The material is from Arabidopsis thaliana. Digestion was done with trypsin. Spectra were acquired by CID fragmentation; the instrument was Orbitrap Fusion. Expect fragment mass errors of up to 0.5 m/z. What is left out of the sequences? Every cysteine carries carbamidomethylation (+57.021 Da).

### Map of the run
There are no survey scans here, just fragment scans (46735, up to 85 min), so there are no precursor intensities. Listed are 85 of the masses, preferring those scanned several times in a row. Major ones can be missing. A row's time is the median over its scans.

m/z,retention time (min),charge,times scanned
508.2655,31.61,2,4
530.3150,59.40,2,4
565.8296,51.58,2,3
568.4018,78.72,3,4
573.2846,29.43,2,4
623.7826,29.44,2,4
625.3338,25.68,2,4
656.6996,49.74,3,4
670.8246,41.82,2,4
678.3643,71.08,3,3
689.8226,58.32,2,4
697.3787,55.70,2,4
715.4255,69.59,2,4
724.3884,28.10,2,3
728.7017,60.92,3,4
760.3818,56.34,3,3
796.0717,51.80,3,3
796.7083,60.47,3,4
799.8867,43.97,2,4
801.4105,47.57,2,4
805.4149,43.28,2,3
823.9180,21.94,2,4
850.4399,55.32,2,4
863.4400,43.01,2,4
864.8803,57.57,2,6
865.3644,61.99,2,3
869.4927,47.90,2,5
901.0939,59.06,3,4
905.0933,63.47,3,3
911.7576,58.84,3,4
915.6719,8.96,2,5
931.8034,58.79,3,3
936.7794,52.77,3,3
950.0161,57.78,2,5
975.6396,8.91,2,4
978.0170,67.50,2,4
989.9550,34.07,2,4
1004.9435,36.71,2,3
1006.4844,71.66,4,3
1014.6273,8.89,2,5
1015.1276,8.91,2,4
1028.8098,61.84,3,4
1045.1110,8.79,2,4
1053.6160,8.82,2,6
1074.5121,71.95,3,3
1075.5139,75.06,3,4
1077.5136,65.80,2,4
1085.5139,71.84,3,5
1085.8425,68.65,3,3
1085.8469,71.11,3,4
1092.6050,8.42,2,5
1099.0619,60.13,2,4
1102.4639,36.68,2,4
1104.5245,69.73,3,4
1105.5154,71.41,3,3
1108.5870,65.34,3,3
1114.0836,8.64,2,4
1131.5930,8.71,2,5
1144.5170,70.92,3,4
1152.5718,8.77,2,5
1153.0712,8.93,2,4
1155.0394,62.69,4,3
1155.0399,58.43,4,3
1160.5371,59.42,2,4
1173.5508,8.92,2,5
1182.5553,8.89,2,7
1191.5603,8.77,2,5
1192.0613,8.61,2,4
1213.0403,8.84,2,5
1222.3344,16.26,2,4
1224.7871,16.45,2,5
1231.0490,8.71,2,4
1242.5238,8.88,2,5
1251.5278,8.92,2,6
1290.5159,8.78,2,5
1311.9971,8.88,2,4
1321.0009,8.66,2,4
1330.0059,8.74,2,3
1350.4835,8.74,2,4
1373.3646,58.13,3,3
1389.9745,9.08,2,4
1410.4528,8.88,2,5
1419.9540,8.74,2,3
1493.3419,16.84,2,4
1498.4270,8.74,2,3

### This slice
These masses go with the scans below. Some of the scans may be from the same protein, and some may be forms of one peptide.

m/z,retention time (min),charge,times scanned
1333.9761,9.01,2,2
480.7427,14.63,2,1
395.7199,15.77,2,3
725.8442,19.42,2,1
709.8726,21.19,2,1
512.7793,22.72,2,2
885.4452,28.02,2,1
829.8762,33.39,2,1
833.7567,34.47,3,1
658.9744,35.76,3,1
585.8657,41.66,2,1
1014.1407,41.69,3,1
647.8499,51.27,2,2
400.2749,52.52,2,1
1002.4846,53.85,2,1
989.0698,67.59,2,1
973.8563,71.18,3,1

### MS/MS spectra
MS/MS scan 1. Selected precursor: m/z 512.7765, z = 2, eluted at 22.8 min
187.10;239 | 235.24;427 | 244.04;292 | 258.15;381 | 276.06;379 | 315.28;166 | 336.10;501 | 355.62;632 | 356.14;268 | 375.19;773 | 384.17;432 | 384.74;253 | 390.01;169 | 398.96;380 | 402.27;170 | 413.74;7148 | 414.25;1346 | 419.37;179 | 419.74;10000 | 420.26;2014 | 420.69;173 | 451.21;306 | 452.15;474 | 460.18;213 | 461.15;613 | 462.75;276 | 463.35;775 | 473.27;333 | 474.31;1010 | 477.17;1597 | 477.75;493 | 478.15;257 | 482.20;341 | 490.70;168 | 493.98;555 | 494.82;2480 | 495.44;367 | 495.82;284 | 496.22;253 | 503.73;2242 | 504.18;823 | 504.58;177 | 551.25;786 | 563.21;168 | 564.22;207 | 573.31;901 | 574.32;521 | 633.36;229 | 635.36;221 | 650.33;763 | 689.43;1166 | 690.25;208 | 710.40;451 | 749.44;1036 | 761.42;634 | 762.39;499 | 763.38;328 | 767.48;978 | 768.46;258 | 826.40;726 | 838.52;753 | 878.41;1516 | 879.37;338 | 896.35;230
Assignment: ADAGHVVVEK (firm)
Source protein: Chloroplast stem-loop binding protein of 41 kDa a, chloroplastic (CSP41A, Q9LYA9)
Explained peaks: 276.06 y2, 375.19 y3, 474.31 y4, 573.31 y5, 710.40 y6, 767.48 y7, 838.52 y8, 419.74 y8 2+, 477.17 y9 2+, 187.10 b2, 452.15 b5, 551.25 b6, 650.33 b7, 749.44 b8, 878.41 b9, 503.73 precursor-H2O 2+, 768.46 y7 13C, 879.37 b9 13C

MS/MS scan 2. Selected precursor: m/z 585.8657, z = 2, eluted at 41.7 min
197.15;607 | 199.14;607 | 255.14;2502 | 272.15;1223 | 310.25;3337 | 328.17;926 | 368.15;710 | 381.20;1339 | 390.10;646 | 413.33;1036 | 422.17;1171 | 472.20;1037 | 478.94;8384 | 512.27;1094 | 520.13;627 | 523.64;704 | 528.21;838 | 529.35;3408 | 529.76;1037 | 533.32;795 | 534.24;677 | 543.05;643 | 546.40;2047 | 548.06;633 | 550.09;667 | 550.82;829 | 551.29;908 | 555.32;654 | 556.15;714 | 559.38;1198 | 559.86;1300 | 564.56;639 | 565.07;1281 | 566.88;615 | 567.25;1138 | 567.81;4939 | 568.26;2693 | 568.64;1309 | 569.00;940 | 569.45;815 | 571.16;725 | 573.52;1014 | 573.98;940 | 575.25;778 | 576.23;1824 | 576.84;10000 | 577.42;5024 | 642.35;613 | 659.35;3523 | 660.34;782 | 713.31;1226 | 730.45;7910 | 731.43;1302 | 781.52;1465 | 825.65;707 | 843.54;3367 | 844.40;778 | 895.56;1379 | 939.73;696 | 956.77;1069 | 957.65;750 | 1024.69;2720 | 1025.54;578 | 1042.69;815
Assignment: LTLIALRNEK (firm)
Source protein: hypothetical protein (AT9943_LOCUS17567, A0A7G2F3G0)
Explained peaks: 390.10 y3, 546.40 y4, 659.35 y5, 730.45 y6, 843.54 y7, 478.94 y8 2+, 529.35 y9 2+, 328.17 b3, 512.27 b5, 781.52 b7, 895.56 b8, 1024.69 b9, 642.35 y5-NH3, 825.65 y7-H2O, 197.15 b2-H2O, 310.25 b3-H2O, 413.33 a4, 576.84 precursor-H2O 2+, 660.34 y5 13C, 731.43 y6 13C, 844.40 y7 13C, 1025.54 b9 13C

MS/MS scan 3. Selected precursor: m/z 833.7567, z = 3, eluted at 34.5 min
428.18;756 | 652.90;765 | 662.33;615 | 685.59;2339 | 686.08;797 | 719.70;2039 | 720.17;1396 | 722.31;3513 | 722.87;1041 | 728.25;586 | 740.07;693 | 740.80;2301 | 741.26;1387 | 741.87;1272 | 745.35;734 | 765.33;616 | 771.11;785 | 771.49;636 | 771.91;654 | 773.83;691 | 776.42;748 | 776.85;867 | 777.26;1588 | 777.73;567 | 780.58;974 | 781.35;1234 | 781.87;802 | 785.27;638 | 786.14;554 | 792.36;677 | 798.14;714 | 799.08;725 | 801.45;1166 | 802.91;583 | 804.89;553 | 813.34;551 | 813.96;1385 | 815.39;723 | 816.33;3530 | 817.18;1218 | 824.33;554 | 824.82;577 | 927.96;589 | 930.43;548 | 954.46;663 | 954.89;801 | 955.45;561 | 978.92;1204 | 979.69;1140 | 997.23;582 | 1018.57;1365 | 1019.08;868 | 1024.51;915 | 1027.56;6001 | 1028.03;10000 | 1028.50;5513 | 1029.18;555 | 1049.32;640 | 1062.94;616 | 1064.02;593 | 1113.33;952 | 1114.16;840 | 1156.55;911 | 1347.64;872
Assignment: STEQPPHVEGDAVKADAGHVVVEK (good)
Source protein: Chloroplast stem-loop binding protein of 41 kDa a, chloroplastic (CSP41A, Q9LYA9)
Explained peaks: 1024.51 y10, 719.70 y14 2+, 930.43 y18 2+, 978.92 y19 2+, 1028.03 y20 2+, 685.59 y20 3+, 1156.55 y22 2+, 777.26 b7, 1347.64 b13, 773.83 b15 2+, 1062.94 b21 2+, 1018.57 y20-H2O 2+, 428.18 b4-H2O, 954.89 b19-H2O 2+

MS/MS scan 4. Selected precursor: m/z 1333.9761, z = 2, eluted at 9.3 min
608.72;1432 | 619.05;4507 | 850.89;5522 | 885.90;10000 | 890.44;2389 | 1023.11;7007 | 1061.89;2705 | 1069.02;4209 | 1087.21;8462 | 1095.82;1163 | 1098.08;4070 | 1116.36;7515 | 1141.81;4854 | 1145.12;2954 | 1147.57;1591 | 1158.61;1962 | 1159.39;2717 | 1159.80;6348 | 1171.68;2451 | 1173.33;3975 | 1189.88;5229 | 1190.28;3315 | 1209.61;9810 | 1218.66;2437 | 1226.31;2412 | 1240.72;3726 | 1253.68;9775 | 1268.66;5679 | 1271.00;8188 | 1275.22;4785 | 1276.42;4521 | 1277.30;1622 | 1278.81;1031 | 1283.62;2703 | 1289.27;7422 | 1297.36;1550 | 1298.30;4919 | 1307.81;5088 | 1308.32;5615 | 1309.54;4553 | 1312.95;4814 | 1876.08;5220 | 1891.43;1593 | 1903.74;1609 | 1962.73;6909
Assignment: unassigned

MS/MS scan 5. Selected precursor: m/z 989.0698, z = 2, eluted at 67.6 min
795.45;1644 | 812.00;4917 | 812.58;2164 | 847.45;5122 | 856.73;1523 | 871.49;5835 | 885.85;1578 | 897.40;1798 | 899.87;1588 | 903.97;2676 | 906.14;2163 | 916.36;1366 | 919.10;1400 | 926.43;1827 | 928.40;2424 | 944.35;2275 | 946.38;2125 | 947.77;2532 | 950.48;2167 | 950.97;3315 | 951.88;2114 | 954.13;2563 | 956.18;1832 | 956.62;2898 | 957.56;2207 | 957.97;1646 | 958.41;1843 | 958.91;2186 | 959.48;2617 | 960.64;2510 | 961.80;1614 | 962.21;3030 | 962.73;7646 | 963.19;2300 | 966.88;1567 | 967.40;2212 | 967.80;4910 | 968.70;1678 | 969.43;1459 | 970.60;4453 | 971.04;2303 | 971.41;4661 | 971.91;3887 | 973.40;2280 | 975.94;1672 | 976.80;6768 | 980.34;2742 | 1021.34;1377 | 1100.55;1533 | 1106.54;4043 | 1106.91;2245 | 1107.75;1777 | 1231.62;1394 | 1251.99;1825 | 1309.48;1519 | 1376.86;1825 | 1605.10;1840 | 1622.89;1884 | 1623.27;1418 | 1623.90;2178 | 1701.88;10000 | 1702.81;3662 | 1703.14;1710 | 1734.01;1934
Assignment: GLIAPDGGKLVELIVEEPK (fair)
Source protein: ATP sulfurylase 1, chloroplastic (APS1, Q9LIK9), if the peptide is right
Explained peaks: 956.62 y8, 1622.89 y15, 812.00 y15 2+, 847.45 y16 2+, 903.97 y17 2+, 1376.86 b14, 1605.10 b16, 1734.01 b17, 980.34 precursor-H2O 2+, 957.56 y8 13C

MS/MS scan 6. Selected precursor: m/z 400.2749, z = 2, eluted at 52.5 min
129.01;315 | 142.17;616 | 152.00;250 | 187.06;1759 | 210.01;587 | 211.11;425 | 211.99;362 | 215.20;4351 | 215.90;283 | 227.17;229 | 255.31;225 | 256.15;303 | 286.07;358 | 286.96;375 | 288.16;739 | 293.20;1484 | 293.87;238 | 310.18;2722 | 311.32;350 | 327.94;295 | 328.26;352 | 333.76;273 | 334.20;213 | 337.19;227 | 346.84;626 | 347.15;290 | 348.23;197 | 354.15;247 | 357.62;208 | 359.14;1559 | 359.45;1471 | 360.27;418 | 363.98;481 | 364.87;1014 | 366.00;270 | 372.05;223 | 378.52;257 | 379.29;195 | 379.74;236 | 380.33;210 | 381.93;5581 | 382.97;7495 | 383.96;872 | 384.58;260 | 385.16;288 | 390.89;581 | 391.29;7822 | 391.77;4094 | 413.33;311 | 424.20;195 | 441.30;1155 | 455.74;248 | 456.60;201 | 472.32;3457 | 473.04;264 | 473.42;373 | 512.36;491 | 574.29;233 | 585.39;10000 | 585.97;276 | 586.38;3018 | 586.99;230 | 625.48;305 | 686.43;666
Against scan 2, the neutral mass is about 371.18 Da lighter. Recurring here: that scan's b3 and b5. Moved by the same mass, divided by the ion's charge: that scan's y5 to 288.16 (y2 here), y6 to 359.14 (y3 here), y7 to 472.32 (y4 here), y8 2+ to 293.20 (y5 2+ here).
Assignment: LTLIALR (firm)
Source protein: hypothetical protein (AT9943_LOCUS17567, A0A7G2F3G0)
Explained peaks: 288.16 y2, 359.14 y3, 472.32 y4, 585.39 y5, 293.20 y5 2+, 686.43 y6, 215.20 b2, 328.26 b3, 441.30 b4, 512.36 b5, 625.48 b6, 310.18 b3-H2O, 187.06 a2, 413.33 a4, 391.29 precursor-H2O 2+

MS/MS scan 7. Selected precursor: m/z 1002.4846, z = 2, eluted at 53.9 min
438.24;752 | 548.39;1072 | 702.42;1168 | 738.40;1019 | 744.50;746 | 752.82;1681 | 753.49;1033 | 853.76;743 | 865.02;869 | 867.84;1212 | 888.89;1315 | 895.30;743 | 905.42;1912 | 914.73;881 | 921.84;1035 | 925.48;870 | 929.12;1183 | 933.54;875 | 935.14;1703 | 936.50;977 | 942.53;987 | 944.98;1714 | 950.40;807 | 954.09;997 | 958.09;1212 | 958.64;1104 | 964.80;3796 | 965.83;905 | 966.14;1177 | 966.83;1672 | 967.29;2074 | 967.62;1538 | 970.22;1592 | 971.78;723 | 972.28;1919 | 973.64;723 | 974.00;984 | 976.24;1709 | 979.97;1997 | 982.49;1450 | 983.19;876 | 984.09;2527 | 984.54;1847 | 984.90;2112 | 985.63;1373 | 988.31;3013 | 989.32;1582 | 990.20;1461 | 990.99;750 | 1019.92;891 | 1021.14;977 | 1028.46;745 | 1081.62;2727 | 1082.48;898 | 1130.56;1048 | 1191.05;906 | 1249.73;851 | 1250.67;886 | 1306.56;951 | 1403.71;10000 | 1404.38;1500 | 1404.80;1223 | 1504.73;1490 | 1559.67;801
Assignment: SQNGLTPGPAPGFENFAGSR (good)
Source protein: Ethylene-insensitive protein 2 (EIN2, Q9S814)
Explained peaks: 984.54 y9, 1081.62 y10, 1249.73 y12, 1306.56 y13, 1403.71 y14, 702.42 y14 2+, 1504.73 y15, 895.30 y18 2+, 738.40 b8-NH3, 905.42 b10-H2O, 1082.48 y10 13C

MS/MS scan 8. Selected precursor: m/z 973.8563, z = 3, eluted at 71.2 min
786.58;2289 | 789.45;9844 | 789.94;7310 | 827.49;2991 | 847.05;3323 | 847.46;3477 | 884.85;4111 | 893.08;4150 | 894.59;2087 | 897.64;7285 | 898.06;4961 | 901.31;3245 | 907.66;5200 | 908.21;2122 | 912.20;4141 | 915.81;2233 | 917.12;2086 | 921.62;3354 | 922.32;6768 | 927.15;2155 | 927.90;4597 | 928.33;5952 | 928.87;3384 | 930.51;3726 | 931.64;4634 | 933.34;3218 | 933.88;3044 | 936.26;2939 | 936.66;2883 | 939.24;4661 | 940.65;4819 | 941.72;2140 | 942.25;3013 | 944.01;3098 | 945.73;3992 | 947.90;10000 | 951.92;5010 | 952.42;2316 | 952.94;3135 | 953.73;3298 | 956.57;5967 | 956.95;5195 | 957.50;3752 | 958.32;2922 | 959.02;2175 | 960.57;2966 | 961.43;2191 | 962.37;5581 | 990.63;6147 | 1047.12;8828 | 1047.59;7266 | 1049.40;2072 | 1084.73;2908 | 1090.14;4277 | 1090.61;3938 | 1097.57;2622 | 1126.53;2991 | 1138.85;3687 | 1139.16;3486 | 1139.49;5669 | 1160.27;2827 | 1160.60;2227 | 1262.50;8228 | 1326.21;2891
Assignment: GVLQSDQVLWTDPATRPIVQQLMAPR (good)
Source protein: Peroxidase 71 (PER71, Q43387)
Explained peaks: 789.45 y14 2+, 847.05 y15 2+, 897.64 y16 2+, 990.63 y17 2+, 1047.12 y18 2+, 1160.60 y20 2+, 827.49 b8, 940.65 b9, 1126.53 b10, 941.72 b9 13C

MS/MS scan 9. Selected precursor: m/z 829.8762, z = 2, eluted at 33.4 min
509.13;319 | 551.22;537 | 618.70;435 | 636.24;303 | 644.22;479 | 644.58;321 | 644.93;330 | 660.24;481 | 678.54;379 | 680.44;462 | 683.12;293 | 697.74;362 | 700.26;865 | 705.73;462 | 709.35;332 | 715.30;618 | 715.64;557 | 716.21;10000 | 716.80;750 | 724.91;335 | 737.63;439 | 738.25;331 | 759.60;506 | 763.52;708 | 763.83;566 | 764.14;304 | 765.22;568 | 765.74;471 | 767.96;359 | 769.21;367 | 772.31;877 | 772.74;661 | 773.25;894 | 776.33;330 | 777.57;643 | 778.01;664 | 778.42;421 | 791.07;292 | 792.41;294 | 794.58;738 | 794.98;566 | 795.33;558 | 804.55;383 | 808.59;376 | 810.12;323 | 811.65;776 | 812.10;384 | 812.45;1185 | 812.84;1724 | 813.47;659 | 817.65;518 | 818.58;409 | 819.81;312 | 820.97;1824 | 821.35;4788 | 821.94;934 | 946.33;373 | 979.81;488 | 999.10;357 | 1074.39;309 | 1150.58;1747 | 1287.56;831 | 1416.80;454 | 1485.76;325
Assignment: NQEHGNQNWTFQR (firm)
Source protein: La-related protein 1C (LARP1C, Q94K80)
Explained peaks: 551.22 y4, 1150.58 y9, 1287.56 y10, 773.25 y12 2+, 509.13 b4, 680.44 b6, 700.26 y11-H2O 2+ or y11-NH3 2+, 821.35 precursor-H2O 2+

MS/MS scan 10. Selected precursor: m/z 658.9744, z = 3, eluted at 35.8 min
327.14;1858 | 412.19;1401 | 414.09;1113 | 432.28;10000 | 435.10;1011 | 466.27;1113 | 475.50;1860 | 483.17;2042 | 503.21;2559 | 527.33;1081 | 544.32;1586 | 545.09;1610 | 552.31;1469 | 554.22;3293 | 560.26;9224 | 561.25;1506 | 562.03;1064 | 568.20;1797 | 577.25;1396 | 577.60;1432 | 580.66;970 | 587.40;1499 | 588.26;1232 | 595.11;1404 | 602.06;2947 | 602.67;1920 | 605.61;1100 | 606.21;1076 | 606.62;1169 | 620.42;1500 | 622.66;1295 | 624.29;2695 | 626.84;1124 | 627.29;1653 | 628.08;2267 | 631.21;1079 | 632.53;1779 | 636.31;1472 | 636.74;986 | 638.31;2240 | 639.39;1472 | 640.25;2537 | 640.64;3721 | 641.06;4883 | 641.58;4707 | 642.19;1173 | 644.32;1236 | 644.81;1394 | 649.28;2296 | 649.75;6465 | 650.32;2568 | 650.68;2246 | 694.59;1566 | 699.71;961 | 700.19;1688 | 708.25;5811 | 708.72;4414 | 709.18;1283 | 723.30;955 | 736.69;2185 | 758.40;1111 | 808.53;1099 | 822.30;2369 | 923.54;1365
Assignment: not identified

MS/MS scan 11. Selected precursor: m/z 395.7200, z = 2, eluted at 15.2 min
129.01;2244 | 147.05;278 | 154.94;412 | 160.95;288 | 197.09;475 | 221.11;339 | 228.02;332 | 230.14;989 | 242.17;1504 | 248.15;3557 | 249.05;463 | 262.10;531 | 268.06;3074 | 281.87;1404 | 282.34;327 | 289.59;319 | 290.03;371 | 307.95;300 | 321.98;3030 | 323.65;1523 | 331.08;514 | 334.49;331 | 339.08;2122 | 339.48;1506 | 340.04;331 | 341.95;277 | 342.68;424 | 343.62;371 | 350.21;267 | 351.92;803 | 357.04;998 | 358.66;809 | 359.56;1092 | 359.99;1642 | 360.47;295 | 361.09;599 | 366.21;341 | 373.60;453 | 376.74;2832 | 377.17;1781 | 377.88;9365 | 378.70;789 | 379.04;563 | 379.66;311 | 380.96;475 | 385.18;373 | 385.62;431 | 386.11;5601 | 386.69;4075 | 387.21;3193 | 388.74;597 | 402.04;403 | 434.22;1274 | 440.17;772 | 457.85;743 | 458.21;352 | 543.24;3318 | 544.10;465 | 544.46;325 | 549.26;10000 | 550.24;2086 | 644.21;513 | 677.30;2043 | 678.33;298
Assignment: IKDGETK (firm)
Source protein: Heat shock 70 kDa protein BIP1 (BIP1, Q9LKR3) (or a close relative)
Explained peaks: 147.05 y1, 248.15 y2, 377.17 y3, 434.22 y4, 549.26 y5, 677.30 y6, 339.48 y6 2+, 242.17 b2, 357.04 b3, 543.24 b5, 644.21 b6, 129.01 y1-H2O, 230.14 y2-H2O, 386.69 precursor-H2O 2+, 544.10 b5 13C, 550.24 y5 13C, 678.33 y6 13C

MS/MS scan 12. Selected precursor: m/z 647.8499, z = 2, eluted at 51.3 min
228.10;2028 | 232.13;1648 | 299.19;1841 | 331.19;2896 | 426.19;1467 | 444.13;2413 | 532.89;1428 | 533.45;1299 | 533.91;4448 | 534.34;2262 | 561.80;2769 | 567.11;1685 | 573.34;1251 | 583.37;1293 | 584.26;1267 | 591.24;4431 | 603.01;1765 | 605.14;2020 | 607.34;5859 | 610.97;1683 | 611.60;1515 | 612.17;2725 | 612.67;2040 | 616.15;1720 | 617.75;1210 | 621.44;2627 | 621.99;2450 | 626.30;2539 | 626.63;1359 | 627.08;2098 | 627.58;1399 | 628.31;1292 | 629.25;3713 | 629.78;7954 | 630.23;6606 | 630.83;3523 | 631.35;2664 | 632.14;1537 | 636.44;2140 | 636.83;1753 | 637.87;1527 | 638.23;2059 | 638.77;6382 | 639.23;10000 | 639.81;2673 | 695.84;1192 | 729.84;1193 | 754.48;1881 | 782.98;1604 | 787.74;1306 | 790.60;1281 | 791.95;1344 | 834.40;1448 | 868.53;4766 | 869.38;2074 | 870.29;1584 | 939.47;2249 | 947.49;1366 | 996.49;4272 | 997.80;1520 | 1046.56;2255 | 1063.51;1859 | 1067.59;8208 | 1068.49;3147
Assignment: INAGANFYIVGR (firm)
Source protein: ATP sulfurylase 1, chloroplastic (APS1, Q9LIK9) (or a close relative)
Explained peaks: 232.13 y2, 331.19 y3, 444.13 y4, 607.34 y5, 754.48 y6, 868.53 y7, 939.47 y8, 996.49 y9, 1067.59 y10, 534.34 y10 2+, 591.24 y11 2+, 228.10 b2, 299.19 b3, 1063.51 b10, 834.40 b8-NH3, 947.49 b9-NH3, 1046.56 b10-NH3, 639.23 precursor-H2O 2+, 869.38 y7 13C, 1068.49 y10 13C

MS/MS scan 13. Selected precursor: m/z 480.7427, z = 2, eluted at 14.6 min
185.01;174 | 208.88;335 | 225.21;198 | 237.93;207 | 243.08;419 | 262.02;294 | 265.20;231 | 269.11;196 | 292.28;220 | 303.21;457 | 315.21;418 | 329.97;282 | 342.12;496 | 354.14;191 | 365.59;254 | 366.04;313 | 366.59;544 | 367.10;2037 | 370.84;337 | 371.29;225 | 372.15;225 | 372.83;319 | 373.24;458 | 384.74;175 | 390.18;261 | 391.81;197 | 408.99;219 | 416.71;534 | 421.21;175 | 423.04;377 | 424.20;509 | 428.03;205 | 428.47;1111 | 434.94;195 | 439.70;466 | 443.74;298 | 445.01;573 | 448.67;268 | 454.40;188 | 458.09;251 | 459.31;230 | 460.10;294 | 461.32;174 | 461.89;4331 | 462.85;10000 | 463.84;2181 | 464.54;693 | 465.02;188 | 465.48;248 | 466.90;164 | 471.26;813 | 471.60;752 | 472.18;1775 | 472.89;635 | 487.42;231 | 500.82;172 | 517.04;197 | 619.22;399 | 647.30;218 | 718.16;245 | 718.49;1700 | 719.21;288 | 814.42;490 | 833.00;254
Assignment: NQVNDKDK (good)
Source protein: Heat shock 70 kDa protein BIP1 (BIP1, Q9LKR3)
Explained peaks: 262.02 y2, 390.18 y3, 619.22 y5, 718.49 y6, 243.08 b2, 342.12 b3, 814.42 b7, 373.24 y3-NH3

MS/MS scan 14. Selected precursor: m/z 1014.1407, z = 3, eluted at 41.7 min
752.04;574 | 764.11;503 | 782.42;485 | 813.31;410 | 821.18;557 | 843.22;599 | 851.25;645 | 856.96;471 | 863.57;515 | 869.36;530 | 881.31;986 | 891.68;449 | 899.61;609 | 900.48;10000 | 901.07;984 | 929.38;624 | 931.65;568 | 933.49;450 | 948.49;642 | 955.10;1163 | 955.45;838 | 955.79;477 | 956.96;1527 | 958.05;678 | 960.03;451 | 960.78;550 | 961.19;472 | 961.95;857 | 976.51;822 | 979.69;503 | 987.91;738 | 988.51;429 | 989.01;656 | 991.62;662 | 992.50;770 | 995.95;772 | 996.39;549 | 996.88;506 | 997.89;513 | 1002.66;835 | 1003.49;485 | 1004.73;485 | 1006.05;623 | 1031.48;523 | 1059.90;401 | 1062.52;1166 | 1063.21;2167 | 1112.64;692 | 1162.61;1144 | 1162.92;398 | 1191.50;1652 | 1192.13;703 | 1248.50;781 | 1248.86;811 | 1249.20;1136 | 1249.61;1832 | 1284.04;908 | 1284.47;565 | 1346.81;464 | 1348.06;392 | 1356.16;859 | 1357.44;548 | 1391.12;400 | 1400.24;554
Assignment: NGASGSANGTVSQPSAQ[Deamidated]GSFTELPSHNPSPR (speculative) / NGASGSANGTVSQPSAQGSFTELPSHN[Deamidated]PSPR (speculative) / NGASGSANGTVSQ[Deamidated]PSAQGSFTELPSHNPSPR (speculative) / NGASGSAN[Deamidated]GTVSQPSAQGSFTELPSHNPSPR (speculative)
The fragments leave the site open.
Source protein: La-related protein 1C (LARP1C, Q94K80), if the peptide is right
Explained peaks (top candidate): 863.57 y16 2+, 955.45 y18 2+, 1063.21 y20 2+, 1112.64 y21 2+, 1191.50 y23 2+, 1248.86 y24 2+, 1356.16 y27 2+, 976.51 y30 3+, 1284.04 y25 2+ or b27-H2O 2+

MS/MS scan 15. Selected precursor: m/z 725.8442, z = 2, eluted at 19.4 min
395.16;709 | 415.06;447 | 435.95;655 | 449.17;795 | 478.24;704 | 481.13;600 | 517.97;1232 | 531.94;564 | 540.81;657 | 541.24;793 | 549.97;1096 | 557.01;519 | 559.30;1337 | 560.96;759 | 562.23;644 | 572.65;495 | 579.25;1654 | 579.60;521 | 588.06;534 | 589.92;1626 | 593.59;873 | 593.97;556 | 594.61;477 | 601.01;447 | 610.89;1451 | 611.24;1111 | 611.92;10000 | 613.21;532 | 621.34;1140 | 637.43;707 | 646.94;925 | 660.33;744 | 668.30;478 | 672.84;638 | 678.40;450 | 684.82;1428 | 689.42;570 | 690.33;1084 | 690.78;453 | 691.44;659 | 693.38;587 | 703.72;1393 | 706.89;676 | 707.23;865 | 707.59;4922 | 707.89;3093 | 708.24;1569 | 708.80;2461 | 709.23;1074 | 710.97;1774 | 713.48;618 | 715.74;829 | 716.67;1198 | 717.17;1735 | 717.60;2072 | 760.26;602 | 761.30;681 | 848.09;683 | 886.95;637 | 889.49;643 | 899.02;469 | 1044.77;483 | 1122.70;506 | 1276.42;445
Assignment: SFNGREGNAQSQR (good)
Source protein: La-related protein 1C (LARP1C, Q94K80)
Explained peaks: 517.97 y4, 760.26 y7, 889.49 y8, 562.23 b5, 1276.42 b12, 717.17 precursor-H2O 2+

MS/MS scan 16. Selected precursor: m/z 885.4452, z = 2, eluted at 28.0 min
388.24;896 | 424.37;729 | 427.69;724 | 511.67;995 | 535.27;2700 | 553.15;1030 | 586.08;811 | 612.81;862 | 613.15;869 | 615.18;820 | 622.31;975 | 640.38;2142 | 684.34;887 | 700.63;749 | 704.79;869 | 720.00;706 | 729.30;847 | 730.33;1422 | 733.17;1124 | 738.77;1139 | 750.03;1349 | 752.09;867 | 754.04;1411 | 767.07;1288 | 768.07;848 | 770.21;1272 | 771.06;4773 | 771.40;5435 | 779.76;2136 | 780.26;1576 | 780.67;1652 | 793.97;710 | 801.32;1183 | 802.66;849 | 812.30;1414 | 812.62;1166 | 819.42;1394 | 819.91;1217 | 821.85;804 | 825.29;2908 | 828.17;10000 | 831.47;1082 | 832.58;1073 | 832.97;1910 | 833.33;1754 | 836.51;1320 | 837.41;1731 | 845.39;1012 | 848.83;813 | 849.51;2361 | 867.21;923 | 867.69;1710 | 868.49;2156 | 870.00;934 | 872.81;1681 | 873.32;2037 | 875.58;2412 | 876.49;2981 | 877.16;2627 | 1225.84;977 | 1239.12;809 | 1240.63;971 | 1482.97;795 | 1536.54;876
Assignment: NPTGSGPQSVDRADAVAK (good)
Source protein: La-related protein 1C (LARP1C, Q94K80)
Explained peaks: 388.24 y4, 730.33 y7, 845.39 y8, 700.63 y14 2+, 828.17 y17 2+, 771.06 y16-H2O 2+, 876.49 precursor-H2O 2+

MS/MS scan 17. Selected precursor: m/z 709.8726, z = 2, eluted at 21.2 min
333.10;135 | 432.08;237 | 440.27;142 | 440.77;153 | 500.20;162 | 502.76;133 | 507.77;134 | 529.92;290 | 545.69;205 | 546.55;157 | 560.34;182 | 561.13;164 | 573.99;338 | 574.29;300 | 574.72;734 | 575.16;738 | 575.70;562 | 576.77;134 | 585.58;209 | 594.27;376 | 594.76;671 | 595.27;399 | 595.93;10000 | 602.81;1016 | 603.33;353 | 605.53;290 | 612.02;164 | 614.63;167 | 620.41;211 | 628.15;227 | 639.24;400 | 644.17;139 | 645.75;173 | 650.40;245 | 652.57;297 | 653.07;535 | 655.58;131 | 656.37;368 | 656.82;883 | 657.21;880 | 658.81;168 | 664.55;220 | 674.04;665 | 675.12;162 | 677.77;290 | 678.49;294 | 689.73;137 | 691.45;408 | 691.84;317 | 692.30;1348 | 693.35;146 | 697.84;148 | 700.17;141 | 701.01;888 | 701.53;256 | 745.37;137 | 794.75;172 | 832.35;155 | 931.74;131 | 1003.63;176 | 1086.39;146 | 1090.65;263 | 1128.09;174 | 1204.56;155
Assignment: TLNSGNSANKVSAR (firm)
Source protein: Protein MODIFIER OF SNC1 1 (MOS1, Q9SB63)
Explained peaks: 432.08 y4, 1090.65 y11, 602.81 y12 2+, 657.21 b7-NH3, 701.01 precursor-H2O 2+

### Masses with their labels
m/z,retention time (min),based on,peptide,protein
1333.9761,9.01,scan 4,unlabelled,-
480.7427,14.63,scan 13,NQVNDKDK,BIP1
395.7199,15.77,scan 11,IKDGETK,BIP1 (or a close relative)
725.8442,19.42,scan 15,SFNGREGNAQSQR,LARP1C
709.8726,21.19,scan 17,TLNSGNSANKVSAR,MOS1
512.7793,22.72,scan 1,ADAGHVVVEK,CSP41A
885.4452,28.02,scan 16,NPTGSGPQSVDRADAVAK,LARP1C
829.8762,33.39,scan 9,NQEHGNQNWTFQR,LARP1C
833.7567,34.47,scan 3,STEQPPHVEGDAVKADAGHVVVEK,CSP41A
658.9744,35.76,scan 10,unlabelled,-
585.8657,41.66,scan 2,LTLIALRNEK,hypothetical protein (A0A7G2F3G0)
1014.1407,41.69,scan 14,NGASGSANGTVSQPSAQ[Deamidated]GSFTELPSHNPSPR (only a guess),"LARP1C, if the peptide is right"
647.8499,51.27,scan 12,INAGANFYIVGR,APS1 (or a close relative)
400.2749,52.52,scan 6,LTLIALR,hypothetical protein (A0A7G2F3G0)
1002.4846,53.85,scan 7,SQNGLTPGPAPGFENFAGSR,EIN2
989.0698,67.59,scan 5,GLIAPDGGKLVELIVEEPK (uncertain),"APS1, if the peptide is right"
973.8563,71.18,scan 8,GVLQSDQVLWTDPATRPIVQQLMAPR,PER71

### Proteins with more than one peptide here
- Scans 1 and 3: 2 peptides of Chloroplast stem-loop binding protein of 41 kDa a, chloroplastic (CSP41A, Q9LYA9). These scans cover residues 198-221 of its 406 residues.
- Scans 2 and 6: 2 peptides of hypothetical protein (AT9943_LOCUS17567, A0A7G2F3G0). These scans cover residues 620-629 of its 752 residues.
- Scans 9, 15 and 16: 3 peptides of La-related protein 1C (LARP1C, Q94K80). These scans cover residues 279-304 and 454-471 of its 523 residues. Scan 14 may belong here too.
- Scans 11 and 13: 2 peptides of Heat shock 70 kDa protein BIP1 (BIP1, Q9LKR3). These scans cover residues 138-144 and 582-589 of its 669 residues. 1 of the peptides could also come from a close relative.